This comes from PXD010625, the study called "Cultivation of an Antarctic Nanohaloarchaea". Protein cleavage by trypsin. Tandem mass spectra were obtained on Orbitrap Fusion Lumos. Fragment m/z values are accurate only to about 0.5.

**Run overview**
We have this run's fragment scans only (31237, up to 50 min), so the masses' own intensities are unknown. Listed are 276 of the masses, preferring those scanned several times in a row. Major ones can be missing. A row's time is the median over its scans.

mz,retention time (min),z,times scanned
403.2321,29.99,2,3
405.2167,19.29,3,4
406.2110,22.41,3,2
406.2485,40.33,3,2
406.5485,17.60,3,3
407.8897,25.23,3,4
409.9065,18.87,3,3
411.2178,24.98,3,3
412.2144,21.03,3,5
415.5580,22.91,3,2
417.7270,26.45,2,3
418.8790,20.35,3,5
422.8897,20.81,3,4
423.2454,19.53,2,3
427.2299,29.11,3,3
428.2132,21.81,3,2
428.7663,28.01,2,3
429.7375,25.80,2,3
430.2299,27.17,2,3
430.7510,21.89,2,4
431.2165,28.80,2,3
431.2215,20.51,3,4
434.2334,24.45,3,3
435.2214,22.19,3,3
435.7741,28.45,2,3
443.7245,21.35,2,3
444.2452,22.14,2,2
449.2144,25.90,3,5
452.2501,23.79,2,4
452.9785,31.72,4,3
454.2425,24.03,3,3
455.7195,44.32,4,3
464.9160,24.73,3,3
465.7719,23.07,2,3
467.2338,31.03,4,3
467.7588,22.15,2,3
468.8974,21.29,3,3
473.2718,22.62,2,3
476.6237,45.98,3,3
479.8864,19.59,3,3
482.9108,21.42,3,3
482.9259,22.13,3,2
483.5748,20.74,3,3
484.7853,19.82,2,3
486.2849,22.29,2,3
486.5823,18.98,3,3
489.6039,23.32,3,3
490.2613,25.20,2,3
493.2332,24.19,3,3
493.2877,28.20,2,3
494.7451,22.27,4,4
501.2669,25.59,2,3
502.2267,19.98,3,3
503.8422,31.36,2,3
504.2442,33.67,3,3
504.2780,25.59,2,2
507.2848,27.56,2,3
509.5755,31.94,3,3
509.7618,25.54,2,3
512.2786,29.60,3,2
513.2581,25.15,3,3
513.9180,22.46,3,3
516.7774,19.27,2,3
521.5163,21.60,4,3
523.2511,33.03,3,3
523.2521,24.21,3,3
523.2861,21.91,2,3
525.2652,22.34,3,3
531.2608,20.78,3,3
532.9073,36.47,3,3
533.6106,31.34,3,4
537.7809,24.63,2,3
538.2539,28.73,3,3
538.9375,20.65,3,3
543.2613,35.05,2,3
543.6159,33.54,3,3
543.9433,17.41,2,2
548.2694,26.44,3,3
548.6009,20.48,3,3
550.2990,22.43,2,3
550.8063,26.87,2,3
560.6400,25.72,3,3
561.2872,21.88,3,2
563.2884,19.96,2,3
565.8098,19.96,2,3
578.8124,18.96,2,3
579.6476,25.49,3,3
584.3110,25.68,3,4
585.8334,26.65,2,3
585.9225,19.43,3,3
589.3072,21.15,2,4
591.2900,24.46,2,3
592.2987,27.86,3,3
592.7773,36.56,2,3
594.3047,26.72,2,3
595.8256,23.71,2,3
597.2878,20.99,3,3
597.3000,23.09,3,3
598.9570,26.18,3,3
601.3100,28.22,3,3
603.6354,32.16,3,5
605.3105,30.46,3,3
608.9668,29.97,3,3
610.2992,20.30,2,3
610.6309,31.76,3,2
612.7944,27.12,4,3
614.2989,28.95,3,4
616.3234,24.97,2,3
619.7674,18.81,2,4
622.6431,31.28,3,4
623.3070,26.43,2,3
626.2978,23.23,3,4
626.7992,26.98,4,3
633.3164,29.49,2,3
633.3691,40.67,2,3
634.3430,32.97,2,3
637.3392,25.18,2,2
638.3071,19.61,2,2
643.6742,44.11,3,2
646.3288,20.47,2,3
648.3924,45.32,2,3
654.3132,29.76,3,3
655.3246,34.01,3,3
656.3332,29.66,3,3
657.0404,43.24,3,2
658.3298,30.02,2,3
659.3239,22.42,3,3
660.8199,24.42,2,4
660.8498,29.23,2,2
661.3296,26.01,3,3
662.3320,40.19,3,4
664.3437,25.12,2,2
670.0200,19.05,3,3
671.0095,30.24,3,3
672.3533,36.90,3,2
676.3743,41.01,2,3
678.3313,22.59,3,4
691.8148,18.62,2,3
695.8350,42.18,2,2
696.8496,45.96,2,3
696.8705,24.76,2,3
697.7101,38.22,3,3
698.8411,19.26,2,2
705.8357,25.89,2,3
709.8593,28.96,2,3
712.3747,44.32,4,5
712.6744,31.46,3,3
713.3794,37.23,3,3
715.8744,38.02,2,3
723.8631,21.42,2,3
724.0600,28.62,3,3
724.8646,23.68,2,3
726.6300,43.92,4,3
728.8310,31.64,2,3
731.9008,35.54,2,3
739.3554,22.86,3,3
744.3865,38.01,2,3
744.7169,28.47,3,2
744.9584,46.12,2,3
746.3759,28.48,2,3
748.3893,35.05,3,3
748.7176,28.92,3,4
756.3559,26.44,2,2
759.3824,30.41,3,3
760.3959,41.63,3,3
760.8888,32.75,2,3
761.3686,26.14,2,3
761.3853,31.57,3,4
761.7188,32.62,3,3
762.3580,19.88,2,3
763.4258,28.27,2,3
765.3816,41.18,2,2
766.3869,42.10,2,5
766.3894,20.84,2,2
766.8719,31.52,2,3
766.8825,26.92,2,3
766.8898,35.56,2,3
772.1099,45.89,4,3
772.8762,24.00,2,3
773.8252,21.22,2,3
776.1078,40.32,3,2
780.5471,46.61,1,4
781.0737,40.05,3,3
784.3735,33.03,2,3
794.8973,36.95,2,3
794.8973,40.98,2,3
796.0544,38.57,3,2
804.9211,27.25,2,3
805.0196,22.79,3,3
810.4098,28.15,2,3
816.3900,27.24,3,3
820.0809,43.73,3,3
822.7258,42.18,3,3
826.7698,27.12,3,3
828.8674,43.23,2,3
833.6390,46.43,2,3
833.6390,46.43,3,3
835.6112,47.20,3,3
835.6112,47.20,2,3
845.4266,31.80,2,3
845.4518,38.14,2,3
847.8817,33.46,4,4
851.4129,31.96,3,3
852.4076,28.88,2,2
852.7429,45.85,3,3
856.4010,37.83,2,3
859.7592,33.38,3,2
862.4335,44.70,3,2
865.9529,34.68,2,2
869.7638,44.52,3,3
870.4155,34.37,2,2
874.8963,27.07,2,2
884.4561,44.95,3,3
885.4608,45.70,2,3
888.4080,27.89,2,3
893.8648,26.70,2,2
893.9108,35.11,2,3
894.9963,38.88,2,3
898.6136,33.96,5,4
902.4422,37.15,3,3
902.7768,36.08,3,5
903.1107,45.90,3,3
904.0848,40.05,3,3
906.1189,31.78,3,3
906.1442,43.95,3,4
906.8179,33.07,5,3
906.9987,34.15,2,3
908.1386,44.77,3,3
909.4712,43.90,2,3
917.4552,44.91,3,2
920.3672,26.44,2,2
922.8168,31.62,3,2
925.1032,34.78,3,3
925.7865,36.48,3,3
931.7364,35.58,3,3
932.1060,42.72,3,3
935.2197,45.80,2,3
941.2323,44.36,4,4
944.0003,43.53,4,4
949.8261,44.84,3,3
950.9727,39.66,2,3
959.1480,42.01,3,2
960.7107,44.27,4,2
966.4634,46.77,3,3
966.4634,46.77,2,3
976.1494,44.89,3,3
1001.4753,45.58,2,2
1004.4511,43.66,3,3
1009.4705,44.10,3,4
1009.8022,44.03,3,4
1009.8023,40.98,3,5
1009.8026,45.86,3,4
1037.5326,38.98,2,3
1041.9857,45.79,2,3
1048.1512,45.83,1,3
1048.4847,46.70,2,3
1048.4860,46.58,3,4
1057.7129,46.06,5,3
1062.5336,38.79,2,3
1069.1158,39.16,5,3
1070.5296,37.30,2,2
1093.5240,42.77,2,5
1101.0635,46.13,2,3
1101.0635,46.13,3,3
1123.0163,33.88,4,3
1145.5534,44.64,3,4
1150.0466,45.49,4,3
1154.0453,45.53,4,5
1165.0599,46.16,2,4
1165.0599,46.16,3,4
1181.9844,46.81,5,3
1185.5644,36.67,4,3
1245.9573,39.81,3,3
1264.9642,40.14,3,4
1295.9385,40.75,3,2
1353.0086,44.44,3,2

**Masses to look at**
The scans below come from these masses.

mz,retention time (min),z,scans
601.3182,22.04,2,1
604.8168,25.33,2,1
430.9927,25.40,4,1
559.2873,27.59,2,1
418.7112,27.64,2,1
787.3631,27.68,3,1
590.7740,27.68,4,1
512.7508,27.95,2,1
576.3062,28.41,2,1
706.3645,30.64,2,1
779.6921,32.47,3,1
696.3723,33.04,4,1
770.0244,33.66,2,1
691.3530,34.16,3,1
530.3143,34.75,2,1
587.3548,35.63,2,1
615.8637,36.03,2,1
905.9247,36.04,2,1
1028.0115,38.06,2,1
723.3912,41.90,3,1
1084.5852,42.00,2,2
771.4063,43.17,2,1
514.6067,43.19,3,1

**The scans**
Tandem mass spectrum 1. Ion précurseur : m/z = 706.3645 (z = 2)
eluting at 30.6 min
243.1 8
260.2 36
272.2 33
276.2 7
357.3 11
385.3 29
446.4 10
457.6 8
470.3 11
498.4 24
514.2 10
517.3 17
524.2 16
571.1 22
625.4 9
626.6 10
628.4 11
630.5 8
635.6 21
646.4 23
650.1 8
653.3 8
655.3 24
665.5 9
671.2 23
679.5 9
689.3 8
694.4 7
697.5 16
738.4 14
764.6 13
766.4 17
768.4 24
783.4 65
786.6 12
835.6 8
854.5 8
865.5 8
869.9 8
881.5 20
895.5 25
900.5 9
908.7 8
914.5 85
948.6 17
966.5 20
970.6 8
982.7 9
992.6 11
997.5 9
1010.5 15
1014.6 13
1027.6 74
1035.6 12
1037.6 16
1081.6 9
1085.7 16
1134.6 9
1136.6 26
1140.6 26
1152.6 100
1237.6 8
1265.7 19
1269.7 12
Assigned peaks: [(243.1, "y2-17"), (260.2, "y2"), (272.2, "b3"), (357.3, "a4 or y3-18"), (385.3, "b4"), (446.4, "y4"), (457.6, "y8(2+)"), (470.3, "a5"), (498.4, "b5"), (517.3, "y5"), (571.1, "y10(2+)"), (628.4, "y6-18"), (635.6, "y11(2+)"), (646.4, "y6"), (671.2, "y12(2+)"), (697.5, "parent-18(2+)"), (766.4, "b7"), (783.4, "y7"), (895.5, "b8"), (914.5, "y8"), (948.6, "b9-18"), (966.5, "b9"), (1010.5, "y9-17"), (1027.6, "y9"), (1037.6, "b10"), (1134.6, "b11-18"), (1140.6, "y10"), (1152.6, "b11"), (1237.6, "a12"), (1265.7, "b12"), (1269.7, "y11")]
Putative peptide: AAELLMHEAADLK (0.99)

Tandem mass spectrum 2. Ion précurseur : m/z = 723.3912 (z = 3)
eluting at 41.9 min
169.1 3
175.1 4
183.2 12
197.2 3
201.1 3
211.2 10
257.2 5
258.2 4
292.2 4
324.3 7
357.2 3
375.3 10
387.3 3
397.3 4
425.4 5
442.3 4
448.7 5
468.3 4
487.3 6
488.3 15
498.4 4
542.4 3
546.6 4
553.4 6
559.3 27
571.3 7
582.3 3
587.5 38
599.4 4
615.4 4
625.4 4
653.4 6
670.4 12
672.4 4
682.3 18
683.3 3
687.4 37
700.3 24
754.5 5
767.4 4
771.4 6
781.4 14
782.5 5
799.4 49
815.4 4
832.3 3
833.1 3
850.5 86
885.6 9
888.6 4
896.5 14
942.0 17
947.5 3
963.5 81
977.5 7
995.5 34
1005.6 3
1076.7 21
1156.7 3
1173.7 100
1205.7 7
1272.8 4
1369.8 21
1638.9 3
Assigned peaks: [(175.1, "y1"), (183.2, "b2-18"), (201.1, "b2"), (357.2, "y3-18"), (375.3, "y3"), (488.3, "y4"), (498.4, "b9(2+)"), (542.4, "y5-17"), (553.4, "b5-18"), (559.3, "y5"), (571.3, "b5"), (587.5, "y10(2+)"), (670.4, "y6-17"), (682.3, "b6-18"), (687.4, "y6"), (700.3, "b6"), (771.4, "a7"), (781.4, "b7-18"), (782.5, "b7-18+i"), (799.4, "b7"), (850.5, "y7"), (888.6, "b16-18(2+)"), (896.5, "b8"), (963.5, "y8"), (977.5, "b9-18"), (995.5, "b9"), (1076.7, "y9"), (1156.7, "y10-17"), (1173.7, "y10"), (1205.7, "b11"), (1272.8, "y11"), (1369.8, "y12")]
Putative peptide: EALEQEVPVPIIYQALAER (0.99)

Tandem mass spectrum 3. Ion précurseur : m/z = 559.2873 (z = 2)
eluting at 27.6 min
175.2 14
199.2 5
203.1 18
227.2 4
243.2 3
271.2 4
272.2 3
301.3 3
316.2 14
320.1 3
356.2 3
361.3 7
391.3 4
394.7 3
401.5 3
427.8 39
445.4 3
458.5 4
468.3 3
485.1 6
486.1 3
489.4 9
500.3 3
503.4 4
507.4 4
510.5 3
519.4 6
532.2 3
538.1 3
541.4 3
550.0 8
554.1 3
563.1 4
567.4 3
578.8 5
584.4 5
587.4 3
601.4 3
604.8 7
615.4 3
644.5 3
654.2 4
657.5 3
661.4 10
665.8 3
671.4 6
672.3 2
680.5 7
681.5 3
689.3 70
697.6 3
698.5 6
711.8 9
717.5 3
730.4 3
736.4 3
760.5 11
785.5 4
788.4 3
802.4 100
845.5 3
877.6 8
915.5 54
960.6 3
Assigned peaks: [(175.2, "y1 or a2"), (203.1, "b2"), (316.2, "b3"), (361.3, "y3"), (489.4, "y4"), (671.4, "y6-18"), (689.3, "y6"), (785.5, "y7-17"), (802.4, "y7"), (915.5, "y8")]
Putative peptide: AMILEAQGER (0.99)

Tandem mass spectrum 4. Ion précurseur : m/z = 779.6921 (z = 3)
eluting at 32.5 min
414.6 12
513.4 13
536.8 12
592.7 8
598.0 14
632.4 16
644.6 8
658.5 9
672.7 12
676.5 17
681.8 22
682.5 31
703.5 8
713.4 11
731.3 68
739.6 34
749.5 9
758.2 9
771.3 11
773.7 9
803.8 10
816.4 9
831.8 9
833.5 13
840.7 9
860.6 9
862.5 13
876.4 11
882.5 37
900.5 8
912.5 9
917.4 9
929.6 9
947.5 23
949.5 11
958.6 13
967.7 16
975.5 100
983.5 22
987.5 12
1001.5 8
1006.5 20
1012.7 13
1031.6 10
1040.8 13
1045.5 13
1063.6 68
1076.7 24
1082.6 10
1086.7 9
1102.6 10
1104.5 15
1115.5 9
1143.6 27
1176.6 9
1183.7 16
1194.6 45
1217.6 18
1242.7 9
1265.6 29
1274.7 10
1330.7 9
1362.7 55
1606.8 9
Assigned peaks: [(513.4, "y4"), (536.8, "b10(2+)"), (598.0, "y10(2+)"), (632.4, "b6"), (676.5, "y5"), (681.8, "y12(2+)"), (713.4, "b7-18"), (731.3, "b7"), (773.7, "parent-18(3+)"), (862.5, "y6"), (947.5, "a9"), (949.5, "y7"), (975.5, "b9 or y17(2+)"), (1006.5, "y8"), (1045.5, "b19(2+) or y9-18"), (1063.6, "y9"), (1143.6, "b11"), (1176.6, "y10-18"), (1194.6, "y10"), (1265.6, "y11"), (1274.7, "b12"), (1362.7, "y12"), (1606.8, "y14")]
Putative peptide: KDGSDEVPFPAMGGSWYHQTK (0.99)

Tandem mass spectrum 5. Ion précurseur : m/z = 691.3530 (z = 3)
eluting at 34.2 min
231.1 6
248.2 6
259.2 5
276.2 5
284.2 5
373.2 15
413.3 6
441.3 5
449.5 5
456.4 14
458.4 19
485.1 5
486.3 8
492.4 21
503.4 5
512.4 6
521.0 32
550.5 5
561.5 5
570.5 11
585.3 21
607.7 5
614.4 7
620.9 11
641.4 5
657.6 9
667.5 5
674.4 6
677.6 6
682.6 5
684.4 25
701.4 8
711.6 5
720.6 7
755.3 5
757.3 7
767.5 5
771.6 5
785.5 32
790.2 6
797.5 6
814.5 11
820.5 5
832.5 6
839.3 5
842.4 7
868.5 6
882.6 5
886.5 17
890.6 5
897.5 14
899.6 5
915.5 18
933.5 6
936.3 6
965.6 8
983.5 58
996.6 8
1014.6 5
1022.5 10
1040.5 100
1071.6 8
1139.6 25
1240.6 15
Assigned peaks: [(248.2, "a2"), (259.2, "b2-17"), (276.2, "b2"), (373.2, "b3-17"), (456.4, "y4"), (486.3, "b4-17"), (492.4, "y9(2+)"), (503.4, "b4"), (521.0, "y10(2+)"), (570.5, "y11(2+)"), (585.3, "y5"), (614.4, "b5-18"), (620.9, "y12(2+)"), (677.6, "y13(2+)"), (684.4, "y6"), (701.4, "b6-18"), (767.5, "y7-18"), (785.5, "y7 or y15(2+)"), (814.5, "b7-18"), (832.5, "b7"), (868.5, "y8-18"), (886.5, "y8"), (915.5, "b8-18"), (933.5, "b8"), (965.6, "y9-18"), (983.5, "y9"), (1014.6, "b9-18"), (1022.5, "y10-18"), (1040.5, "y10"), (1071.6, "b10-18"), (1139.6, "y11"), (1240.6, "y12")]
Putative peptide: QFNIESLTVGPTTVEGHSR (0.99)

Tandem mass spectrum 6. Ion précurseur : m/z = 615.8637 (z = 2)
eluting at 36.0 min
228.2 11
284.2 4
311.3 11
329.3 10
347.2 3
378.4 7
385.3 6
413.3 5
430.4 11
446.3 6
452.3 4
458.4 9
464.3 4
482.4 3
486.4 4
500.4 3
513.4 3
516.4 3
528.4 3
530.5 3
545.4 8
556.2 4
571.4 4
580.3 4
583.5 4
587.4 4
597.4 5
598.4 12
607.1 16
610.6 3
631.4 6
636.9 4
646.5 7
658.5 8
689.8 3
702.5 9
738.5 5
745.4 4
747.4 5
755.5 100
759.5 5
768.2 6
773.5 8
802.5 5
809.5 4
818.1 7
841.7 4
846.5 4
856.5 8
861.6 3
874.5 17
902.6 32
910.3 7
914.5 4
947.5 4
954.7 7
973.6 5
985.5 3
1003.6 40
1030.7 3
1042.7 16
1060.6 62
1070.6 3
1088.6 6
Assigned peaks: [(228.2, "b2"), (311.3, "b3-18"), (329.3, "b3 or y3-18"), (347.2, "y3"), (446.3, "y4"), (458.4, "b4-18"), (528.4, "y5-17"), (545.4, "y5"), (607.1, "parent-18(2+)"), (658.5, "y6"), (738.5, "y7-17"), (755.5, "y7"), (902.6, "y8"), (985.5, "b9"), (1003.6, "y9"), (1042.7, "y10-18"), (1060.6, "y10")]
Putative peptide: (+57.02)-IGTFPLVVTAR (0.75)

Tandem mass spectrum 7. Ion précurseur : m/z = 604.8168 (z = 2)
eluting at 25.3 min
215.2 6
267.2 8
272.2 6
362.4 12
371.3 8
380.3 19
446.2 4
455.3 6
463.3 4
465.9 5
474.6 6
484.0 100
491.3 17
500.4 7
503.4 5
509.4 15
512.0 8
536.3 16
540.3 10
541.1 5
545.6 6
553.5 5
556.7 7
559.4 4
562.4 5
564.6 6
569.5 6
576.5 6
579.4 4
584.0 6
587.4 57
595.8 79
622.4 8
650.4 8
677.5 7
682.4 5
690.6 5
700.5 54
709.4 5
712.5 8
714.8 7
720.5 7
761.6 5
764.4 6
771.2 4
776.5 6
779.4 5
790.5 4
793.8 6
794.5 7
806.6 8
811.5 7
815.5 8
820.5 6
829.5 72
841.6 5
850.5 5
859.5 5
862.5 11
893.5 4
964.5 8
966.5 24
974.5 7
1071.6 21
Assigned peaks: [(215.2, "a2"), (272.2, "y2"), (362.4, "b3-18"), (371.3, "y3"), (380.3, "b3"), (484.0, "y8(2+)"), (491.3, "b4-18"), (500.4, "y4"), (509.4, "b4"), (540.3, "y9(2+)"), (587.4, "y5"), (595.8, "parent-18(2+)"), (622.4, "b5"), (682.4, "y6-18"), (700.5, "y6"), (709.4, "b6"), (811.5, "y7-18"), (820.5, "b7-18"), (829.5, "y7"), (966.5, "y8")]
Putative peptide: EIHEISEVPR (0.99)

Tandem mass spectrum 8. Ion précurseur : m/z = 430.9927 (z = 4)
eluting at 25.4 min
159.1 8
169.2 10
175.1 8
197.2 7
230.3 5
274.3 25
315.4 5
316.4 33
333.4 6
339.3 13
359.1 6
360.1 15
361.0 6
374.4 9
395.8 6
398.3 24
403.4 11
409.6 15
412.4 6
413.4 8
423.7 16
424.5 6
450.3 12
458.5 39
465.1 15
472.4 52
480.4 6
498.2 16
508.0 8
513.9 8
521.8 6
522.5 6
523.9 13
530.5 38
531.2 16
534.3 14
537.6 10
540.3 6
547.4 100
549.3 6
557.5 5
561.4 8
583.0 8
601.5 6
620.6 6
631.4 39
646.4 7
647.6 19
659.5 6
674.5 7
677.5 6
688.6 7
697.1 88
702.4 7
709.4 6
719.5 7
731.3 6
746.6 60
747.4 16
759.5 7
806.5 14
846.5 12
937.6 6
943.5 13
Assigned peaks: [(175.1, "y1"), (274.3, "y4(2+)"), (450.3, "y3"), (465.1, "y12(3+)"), (498.2, "y13(3+)"), (530.5, "y14(3+)"), (537.6, "b10(2+)"), (547.4, "y4"), (583.0, "y10(2+)"), (646.4, "y5"), (647.6, "y11(2+)"), (697.1, "y12(2+)"), (709.4, "b13(2+)"), (746.6, "y13(2+)"), (937.6, "b9")]
Putative peptide: MPVVERPAGHVPFKR as its M+1 isotope (0.99)

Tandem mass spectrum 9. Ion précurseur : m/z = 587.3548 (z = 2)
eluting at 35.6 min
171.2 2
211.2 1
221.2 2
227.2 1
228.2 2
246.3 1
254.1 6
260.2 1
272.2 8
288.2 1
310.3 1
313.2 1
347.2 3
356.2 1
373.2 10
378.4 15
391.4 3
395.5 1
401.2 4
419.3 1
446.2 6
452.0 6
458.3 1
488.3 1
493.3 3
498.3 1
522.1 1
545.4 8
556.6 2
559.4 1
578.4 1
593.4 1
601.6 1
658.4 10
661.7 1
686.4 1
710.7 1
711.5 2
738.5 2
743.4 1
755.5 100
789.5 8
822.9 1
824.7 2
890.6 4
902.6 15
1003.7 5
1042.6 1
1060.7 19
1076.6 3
Assigned peaks: [(171.2, "b2"), (228.2, "y2-18"), (254.1, "b3-18"), (272.2, "b3"), (347.2, "y3"), (378.4, "y7(2+)"), (391.4, "a4"), (401.2, "b4-18"), (446.2, "y4"), (452.0, "y8(2+)"), (493.3, "y9-18(2+)"), (545.4, "y5"), (658.4, "y6"), (711.5, "b7-17"), (738.5, "y7-17"), (755.5, "y7"), (902.6, "y8"), (1003.7, "y9"), (1060.7, "y10")]
Putative peptide: IGTFPLVVTAR (0.99)

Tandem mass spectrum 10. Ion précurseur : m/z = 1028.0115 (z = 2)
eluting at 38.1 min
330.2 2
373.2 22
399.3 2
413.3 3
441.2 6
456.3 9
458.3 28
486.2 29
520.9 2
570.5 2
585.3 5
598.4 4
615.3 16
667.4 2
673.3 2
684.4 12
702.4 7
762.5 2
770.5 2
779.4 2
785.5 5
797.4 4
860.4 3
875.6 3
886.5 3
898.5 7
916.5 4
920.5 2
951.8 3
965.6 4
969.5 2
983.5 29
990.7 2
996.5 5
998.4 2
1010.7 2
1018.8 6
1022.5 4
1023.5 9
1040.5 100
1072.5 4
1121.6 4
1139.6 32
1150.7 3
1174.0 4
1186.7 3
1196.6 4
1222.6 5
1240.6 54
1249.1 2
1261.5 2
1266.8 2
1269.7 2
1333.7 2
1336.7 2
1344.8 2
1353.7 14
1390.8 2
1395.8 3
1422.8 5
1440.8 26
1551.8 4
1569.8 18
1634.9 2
Compared with scan 5, this peptide measures about 17.03 Da lighter. Shared peaks include scan 5's y5, y8, y9, y10, y10(2+), y11, y11(2+) and y12. Moved by the same mass: scan 5's b4 to 486.2, b8 to 916.5.
Assigned peaks: [(373.2, "b3"), (399.3, "y3"), (456.3, "y4"), (458.3, "a4"), (486.2, "b4"), (520.9, "y10(2+)"), (570.5, "y11(2+)"), (585.3, "y5"), (598.4, "b5-17"), (615.3, "b5"), (667.4, "y6-17"), (684.4, "y6 or b6-18"), (702.4, "b6"), (797.4, "b7-18"), (886.5, "y8"), (898.5, "b8-18"), (916.5, "b8"), (965.6, "y9-18"), (983.5, "y9"), (998.4, "b9-17"), (1022.5, "y10-18"), (1023.5, "y10-17"), (1040.5, "y10"), (1072.5, "b10"), (1121.6, "y11-18"), (1139.6, "y11"), (1222.6, "y12-18"), (1240.6, "y12"), (1336.7, "y13-17"), (1353.7, "y13"), (1422.8, "y14-18"), (1440.8, "y14"), (1551.8, "y15-18"), (1569.8, "y15")]
Putative peptide: (-17.03)-QFNIESLTVGPTTVEGHSR (0.99)

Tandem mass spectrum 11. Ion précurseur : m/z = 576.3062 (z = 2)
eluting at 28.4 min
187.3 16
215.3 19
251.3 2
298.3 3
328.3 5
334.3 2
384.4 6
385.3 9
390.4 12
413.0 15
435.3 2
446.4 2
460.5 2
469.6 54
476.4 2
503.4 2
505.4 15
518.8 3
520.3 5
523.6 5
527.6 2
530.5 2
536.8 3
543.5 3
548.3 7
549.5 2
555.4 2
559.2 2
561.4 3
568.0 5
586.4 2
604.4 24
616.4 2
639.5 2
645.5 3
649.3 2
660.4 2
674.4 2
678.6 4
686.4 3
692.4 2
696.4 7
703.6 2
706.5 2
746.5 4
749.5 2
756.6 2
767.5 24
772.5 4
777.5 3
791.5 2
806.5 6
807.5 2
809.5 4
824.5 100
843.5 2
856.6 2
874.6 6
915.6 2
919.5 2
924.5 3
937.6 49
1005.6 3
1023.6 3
Assigned peaks: [(187.3, "a2"), (215.3, "b2"), (328.3, "b3"), (384.4, "y6(2+)"), (385.3, "b4"), (390.4, "y3"), (413.0, "y7(2+)"), (469.6, "y8(2+)"), (505.4, "y4"), (548.3, "b5"), (549.5, "b5+i"), (586.4, "y5-18"), (604.4, "y5"), (749.5, "y6-18"), (767.5, "y6"), (806.5, "y7-18"), (824.5, "y7"), (919.5, "y8-18"), (937.6, "y8"), (1005.6, "b9")]
Putative peptide: DVLGYVDSRK (0.99)

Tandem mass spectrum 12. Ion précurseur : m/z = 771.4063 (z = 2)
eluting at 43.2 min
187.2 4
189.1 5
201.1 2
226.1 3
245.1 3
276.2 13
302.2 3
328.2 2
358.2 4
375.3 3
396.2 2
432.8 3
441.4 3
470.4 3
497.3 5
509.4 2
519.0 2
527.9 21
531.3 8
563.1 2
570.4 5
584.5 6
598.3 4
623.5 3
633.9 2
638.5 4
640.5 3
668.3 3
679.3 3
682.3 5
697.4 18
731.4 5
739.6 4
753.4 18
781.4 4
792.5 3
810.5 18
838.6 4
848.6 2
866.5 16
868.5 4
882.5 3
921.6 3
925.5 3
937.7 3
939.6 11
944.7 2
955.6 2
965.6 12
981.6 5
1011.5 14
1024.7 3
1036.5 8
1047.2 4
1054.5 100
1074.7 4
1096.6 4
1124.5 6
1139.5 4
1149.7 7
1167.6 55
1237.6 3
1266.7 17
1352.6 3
Assigned peaks: [(187.2, "b2"), (189.1, "y2"), (276.2, "y3"), (302.2, "b3"), (375.3, "y4"), (509.4, "b5-18"), (527.9, "b10(2+)"), (570.4, "a6"), (598.3, "b6"), (679.3, "b7-18"), (697.4, "b7"), (792.5, "b8-18"), (810.5, "b8"), (921.6, "b9-18"), (939.6, "b9"), (944.7, "y9"), (1036.5, "b10-18"), (1054.5, "b10"), (1149.7, "b11-18"), (1167.6, "b11"), (1266.7, "b12")]
Putative peptide: ADDPKAVLEDLVSGI (0.99)

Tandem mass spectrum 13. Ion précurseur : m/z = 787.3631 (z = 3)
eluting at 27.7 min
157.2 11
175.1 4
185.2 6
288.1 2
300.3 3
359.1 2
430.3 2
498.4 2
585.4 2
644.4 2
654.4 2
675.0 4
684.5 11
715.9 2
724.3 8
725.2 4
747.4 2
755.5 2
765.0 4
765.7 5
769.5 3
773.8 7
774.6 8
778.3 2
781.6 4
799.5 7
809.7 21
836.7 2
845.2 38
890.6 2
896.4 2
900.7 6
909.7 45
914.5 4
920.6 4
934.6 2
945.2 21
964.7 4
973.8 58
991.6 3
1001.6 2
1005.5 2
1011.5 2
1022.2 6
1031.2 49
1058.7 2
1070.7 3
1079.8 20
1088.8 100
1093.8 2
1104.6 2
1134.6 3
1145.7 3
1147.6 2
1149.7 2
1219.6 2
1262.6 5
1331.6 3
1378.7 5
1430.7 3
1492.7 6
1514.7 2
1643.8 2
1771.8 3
Assigned peaks: [(157.2, "a2 or y1-18"), (175.1, "y1"), (185.2, "b2"), (300.3, "b3"), (498.4, "y4"), (585.4, "y5"), (654.4, "b7-18"), (675.0, "y11(2+)"), (684.5, "y6"), (724.3, "y12(2+) or b14(2+)"), (765.0, "y13-18(2+)"), (773.8, "y13(2+)"), (799.5, "y7"), (809.7, "y14(2+)"), (845.2, "y15(2+)"), (909.7, "y16(2+)"), (914.5, "y8"), (945.2, "y17(2+)"), (973.8, "y18(2+)"), (991.6, "b19-18(2+)"), (1022.2, "y19-18(2+)"), (1031.2, "y19(2+)"), (1079.8, "y20-18(2+)"), (1088.8, "y20(2+)"), (1093.8, "b21(2+)")]
Putative peptide: ALDDGAEAAVVYRDDDVSHADR (0.99)

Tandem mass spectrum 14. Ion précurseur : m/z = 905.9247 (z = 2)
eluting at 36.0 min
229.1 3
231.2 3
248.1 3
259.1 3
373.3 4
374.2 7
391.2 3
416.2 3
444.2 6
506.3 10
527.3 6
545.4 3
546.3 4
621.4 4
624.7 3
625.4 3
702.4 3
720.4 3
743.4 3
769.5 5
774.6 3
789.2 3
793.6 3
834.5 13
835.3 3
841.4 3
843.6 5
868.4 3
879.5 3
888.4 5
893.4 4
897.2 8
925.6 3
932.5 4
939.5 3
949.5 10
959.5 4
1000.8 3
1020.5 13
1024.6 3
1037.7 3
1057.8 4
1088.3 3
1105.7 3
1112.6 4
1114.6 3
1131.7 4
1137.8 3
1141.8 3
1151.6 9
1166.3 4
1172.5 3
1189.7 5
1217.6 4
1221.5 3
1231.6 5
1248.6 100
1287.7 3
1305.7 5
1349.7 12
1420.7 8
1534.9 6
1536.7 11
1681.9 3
Assigned peaks: [(248.1, "a2"), (259.1, "b2-17"), (373.3, "b3-18"), (374.2, "b3-17"), (391.2, "b3"), (444.2, "b4-18"), (506.3, "y4"), (545.4, "b5-18"), (546.3, "b5-17"), (621.4, "y5"), (702.4, "y6-18"), (720.4, "y6"), (834.5, "y7"), (835.3, "y7+i"), (897.2, "parent-18(2+)"), (932.5, "y8-17"), (949.5, "y8"), (959.5, "b9-18"), (1020.5, "y9"), (1151.6, "y10"), (1172.5, "b11-18"), (1231.6, "y11-17"), (1248.6, "y11"), (1287.7, "b12-18"), (1349.7, "y12"), (1420.7, "y13")]
Putative peptide: QFDATPMADNVDFALR (0.99)

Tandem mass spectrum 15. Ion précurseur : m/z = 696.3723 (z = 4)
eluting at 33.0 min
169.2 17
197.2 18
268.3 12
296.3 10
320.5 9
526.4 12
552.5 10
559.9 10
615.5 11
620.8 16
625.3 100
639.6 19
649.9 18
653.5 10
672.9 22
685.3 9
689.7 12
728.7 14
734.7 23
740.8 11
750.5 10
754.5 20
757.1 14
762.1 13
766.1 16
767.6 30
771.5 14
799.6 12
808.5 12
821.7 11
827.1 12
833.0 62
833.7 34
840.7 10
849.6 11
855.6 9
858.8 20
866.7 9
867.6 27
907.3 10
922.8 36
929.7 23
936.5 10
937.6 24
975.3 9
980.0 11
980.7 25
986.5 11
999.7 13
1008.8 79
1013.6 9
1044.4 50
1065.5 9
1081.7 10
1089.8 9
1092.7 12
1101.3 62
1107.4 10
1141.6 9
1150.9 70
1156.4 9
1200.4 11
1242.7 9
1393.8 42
Assigned peaks: [(169.2, "b2-18"), (268.3, "b3-18"), (320.5, "y5(2+)"), (526.4, "y4"), (615.5, "y17(3+)"), (639.6, "y5"), (672.9, "y19(3+)"), (734.7, "b16-18(2+) or y21(3+)"), (754.5, "y6"), (757.1, "y13-18(2+)"), (766.1, "y13(2+)"), (767.6, "y22(3+)"), (833.0, "y24(3+)"), (849.6, "y15-18(2+) or y7-18"), (858.8, "y15(2+)"), (867.6, "y7"), (922.8, "y17(2+)"), (980.0, "y18(2+)"), (980.7, "y8"), (999.7, "y19-18(2+)"), (1008.8, "y19(2+)"), (1044.4, "y20(2+)"), (1081.7, "y9"), (1101.3, "y21(2+)"), (1141.6, "y22-18(2+)"), (1150.9, "y22(2+)"), (1200.4, "y23(2+)"), (1393.8, "y12")]
Putative peptide: VSVPVVNAGDGAGQHPSQTLLDLHTIR as its M+1 isotope (0.98)

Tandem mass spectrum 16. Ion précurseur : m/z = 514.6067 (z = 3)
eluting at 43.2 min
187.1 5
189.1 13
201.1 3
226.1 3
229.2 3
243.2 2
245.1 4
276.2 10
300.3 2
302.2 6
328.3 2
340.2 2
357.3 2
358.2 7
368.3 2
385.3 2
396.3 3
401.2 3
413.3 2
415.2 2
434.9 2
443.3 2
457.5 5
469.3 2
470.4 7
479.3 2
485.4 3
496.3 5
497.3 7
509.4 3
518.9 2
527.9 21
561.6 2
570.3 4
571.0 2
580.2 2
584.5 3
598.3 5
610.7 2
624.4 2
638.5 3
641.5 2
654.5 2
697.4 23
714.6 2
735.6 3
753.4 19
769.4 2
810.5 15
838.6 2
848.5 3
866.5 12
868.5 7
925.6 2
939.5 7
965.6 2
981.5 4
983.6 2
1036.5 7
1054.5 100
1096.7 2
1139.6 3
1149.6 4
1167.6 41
The same neutral mass as scan 12, at another charge and at about the same time. Shared peaks include that scan's b7, b8, b9, b10, b10(2+), b11, y2 and y3.
Assigned peaks: [(187.1, "b2"), (189.1, "y2"), (276.2, "y3"), (302.2, "b3"), (357.3, "y4-18"), (527.9, "b10(2+)"), (570.3, "a6"), (584.5, "b11(2+)"), (598.3, "b6"), (697.4, "b7"), (810.5, "b8"), (939.5, "b9"), (1036.5, "b10-18"), (1054.5, "b10"), (1149.6, "b11-18"), (1167.6, "b11")]
Putative peptide: ADDPKAVLEDLVSGI (0.99)

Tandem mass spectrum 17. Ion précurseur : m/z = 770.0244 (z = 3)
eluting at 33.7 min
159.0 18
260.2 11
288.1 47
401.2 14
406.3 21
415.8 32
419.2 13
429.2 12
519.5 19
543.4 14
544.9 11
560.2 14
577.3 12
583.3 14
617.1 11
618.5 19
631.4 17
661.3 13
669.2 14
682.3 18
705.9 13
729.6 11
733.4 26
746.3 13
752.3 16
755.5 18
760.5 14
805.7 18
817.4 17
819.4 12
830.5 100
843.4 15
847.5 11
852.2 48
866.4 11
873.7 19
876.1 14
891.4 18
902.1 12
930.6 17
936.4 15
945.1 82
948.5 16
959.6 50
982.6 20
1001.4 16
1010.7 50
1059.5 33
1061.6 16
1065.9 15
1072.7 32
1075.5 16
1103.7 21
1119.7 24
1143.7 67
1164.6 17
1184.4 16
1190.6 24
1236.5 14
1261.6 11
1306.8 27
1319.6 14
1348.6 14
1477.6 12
Assigned peaks: [(260.2, "a3 or y5(2+)"), (288.1, "b3"), (401.2, "b4-18"), (406.3, "y4"), (415.8, "y8(2+)"), (419.2, "b4"), (519.5, "y5"), (577.3, "a5"), (618.5, "y6 or b11(2+)"), (733.4, "y7"), (830.5, "y8"), (852.2, "y16(2+)"), (945.1, "y17(2+)"), (959.6, "y9"), (1001.4, "b9"), (1010.7, "y18(2+)"), (1072.7, "y10"), (1103.7, "y20(2+)"), (1143.7, "y11"), (1164.6, "b10"), (1306.8, "y12"), (1348.6, "b12"), (1477.6, "b13")]
Putative peptide: TGEMWGSDHYALEPDVITSAK as its M+1 isotope (0.99)

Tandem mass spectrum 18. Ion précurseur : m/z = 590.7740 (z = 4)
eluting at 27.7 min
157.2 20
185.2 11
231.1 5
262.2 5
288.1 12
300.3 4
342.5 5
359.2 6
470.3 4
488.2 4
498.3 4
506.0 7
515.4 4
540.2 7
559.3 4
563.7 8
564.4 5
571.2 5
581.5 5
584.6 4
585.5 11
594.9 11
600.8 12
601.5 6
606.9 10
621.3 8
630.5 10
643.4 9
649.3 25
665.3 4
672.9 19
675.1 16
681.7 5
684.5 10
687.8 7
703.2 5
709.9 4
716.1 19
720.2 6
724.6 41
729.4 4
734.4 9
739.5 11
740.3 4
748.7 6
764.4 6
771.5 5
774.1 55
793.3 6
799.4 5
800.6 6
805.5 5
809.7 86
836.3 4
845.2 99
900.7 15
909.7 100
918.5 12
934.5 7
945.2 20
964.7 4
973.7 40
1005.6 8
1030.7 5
The same neutral mass as scan 13, at another charge and at about the same time. The peaks in common include that scan's y7, y11(2+), y13(2+), y14(2+), y15(2+), y16(2+), y17(2+) and y18(2+).
Assigned peaks: [(157.2, "a2 or y1-18"), (185.2, "b2"), (300.3, "b3"), (498.3, "y4"), (585.5, "y5"), (606.9, "y16(3+)"), (630.5, "y17(3+)"), (675.1, "y11(2+)"), (684.5, "y6"), (724.6, "y12(2+)"), (774.1, "y13(2+)"), (799.4, "y7"), (809.7, "y14(2+)"), (845.2, "y15(2+)"), (900.7, "y16-18(2+)"), (909.7, "y16(2+)"), (945.2, "y17(2+)"), (973.7, "y18(2+)")]
Putative peptide: ALDDGAEAAVVYRDDDVSHADR (0.99)

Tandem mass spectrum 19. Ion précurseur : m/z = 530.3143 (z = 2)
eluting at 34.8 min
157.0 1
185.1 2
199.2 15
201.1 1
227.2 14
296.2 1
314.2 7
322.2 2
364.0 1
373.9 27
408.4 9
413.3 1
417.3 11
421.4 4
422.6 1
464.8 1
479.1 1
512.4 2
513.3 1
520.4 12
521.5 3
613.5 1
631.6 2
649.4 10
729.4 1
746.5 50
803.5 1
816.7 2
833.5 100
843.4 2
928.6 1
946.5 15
Assigned peaks: [(199.2, "a2"), (227.2, "b2"), (314.2, "b3"), (322.2, "y2"), (373.9, "y6(2+)"), (408.4, "y7-18(2+)"), (417.3, "y7(2+)"), (421.4, "y3"), (422.6, "y3+i"), (520.4, "y4"), (649.4, "y5"), (746.5, "y6"), (833.5, "y7"), (946.5, "y8")]
Putative peptide: ILSPEVVFR (0.99)

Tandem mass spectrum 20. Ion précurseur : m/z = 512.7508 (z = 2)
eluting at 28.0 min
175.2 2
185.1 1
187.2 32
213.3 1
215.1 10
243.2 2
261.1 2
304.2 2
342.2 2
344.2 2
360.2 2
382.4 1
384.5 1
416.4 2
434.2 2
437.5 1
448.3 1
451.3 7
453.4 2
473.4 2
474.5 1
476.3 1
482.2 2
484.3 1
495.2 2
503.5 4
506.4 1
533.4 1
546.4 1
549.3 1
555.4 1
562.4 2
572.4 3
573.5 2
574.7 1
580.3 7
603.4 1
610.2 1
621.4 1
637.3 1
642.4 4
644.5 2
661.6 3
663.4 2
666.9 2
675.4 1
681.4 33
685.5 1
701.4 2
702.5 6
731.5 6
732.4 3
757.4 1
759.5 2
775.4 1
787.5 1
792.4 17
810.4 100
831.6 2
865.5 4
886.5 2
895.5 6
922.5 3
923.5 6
Assigned peaks: [(175.2, "y1"), (187.2, "a2"), (215.1, "b2"), (344.2, "b3"), (451.3, "y3"), (453.4, "y7-18(2+)"), (562.4, "y4-18"), (580.3, "y4"), (681.4, "y5"), (792.4, "y6-18"), (810.4, "y6"), (923.5, "y7")]
Putative peptide: TLETEFER (0.99)

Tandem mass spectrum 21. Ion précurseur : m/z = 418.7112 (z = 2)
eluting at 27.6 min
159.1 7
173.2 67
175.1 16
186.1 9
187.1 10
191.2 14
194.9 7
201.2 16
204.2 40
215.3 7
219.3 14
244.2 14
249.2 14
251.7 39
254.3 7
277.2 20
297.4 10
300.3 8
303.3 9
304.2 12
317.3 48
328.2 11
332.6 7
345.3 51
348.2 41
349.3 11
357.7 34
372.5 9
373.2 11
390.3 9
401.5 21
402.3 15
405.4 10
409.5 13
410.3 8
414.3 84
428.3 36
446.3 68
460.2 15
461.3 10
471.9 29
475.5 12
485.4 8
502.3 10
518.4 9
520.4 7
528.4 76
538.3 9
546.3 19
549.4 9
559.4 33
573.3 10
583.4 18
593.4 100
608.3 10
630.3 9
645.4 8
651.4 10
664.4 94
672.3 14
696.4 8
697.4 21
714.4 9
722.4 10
Assigned peaks: [(173.2, "b2"), (186.1, "y2-18"), (187.1, "y2-17"), (204.2, "y2"), (244.2, "b3"), (297.4, "y5(2+)"), (317.3, "y3"), (332.6, "y6(2+)"), (373.2, "b4-18"), (390.3, "y7(2+)"), (446.3, "y4"), (520.4, "b5"), (593.4, "y5"), (664.4, "y6"), (672.3, "b7-18")]
Putative peptide: GDAFEIGK (0.95)

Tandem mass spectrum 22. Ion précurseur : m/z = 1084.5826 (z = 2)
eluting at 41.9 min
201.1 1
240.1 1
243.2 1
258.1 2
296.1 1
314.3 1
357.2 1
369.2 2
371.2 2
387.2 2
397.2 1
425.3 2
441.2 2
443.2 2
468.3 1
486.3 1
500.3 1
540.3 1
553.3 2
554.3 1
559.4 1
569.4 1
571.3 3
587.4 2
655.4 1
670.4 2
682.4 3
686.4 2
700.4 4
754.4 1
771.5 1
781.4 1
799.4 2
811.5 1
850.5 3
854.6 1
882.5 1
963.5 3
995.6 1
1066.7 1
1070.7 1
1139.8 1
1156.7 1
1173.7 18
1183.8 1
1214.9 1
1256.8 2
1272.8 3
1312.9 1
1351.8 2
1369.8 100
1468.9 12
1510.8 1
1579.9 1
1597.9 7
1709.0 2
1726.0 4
The same neutral mass as scan 2, in a different charge state and at about the same time. The peaks in common include that scan's b6, b7, y5, y7, y8, y10, y11 and y12.
Assigned peaks: [(559.4, "y5"), (571.3, "b5"), (682.4, "b6-18"), (700.4, "b6"), (799.4, "b7"), (850.5, "y7"), (963.5, "y8"), (1173.7, "y10"), (1272.8, "y11"), (1351.8, "y12-18"), (1369.8, "y12"), (1468.9, "y13"), (1597.9, "y14"), (1726.0, "y15")]
Putative peptide: EALEQEVPVPIIYQALAER (0.99)

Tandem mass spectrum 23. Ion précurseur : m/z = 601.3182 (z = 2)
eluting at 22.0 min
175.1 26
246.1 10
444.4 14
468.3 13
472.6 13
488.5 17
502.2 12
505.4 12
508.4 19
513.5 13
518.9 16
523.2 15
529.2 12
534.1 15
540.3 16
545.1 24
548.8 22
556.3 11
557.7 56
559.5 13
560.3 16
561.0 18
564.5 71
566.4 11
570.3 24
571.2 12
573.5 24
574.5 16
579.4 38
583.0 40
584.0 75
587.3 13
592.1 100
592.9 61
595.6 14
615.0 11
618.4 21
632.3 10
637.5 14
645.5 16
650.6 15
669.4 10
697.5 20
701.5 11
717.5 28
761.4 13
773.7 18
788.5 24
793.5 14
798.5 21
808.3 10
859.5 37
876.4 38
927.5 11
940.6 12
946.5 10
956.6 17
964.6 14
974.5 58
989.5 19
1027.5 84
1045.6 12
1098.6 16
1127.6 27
Assigned peaks: [(175.1, "y1"), (468.3, "b5-17"), (592.1, "parent-18(2+)"), (618.4, "y6"), (669.4, "a7"), (697.5, "b7"), (717.5, "y7"), (788.5, "y8"), (798.5, "b8"), (859.5, "y9"), (974.5, "y10"), (1027.5, "b11")]
Putative peptide: ARDAAVITGGDR (0.99)

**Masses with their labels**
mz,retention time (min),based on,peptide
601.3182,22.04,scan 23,ARDAAVITGGDR
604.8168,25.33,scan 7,EIHEISEVPR
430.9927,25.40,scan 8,MPVVERPAGHVPFKR as its M+1 isotope
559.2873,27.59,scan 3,AMILEAQGER
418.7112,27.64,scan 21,GDAFEIGK
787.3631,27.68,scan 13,ALDDGAEAAVVYRDDDVSHADR
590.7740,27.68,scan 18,ALDDGAEAAVVYRDDDVSHADR
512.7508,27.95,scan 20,TLETEFER
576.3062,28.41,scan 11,DVLGYVDSRK
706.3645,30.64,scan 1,AAELLMHEAADLK
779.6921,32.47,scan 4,KDGSDEVPFPAMGGSWYHQTK
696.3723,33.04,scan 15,VSVPVVNAGDGAGQHPSQTLLDLHTIR as its M+1 isotope
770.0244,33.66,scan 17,TGEMWGSDHYALEPDVITSAK as its M+1 isotope
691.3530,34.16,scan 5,QFNIESLTVGPTTVEGHSR
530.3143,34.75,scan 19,ILSPEVVFR
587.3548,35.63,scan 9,IGTFPLVVTAR
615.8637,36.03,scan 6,(+57.02)-IGTFPLVVTAR (uncertain)
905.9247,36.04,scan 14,QFDATPMADNVDFALR
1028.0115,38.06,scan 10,(-17.03)-QFNIESLTVGPTTVEGHSR
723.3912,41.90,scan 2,EALEQEVPVPIIYQALAER
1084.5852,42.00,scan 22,EALEQEVPVPIIYQALAER
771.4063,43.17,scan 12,ADDPKAVLEDLVSGI
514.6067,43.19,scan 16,ADDPKAVLEDLVSGI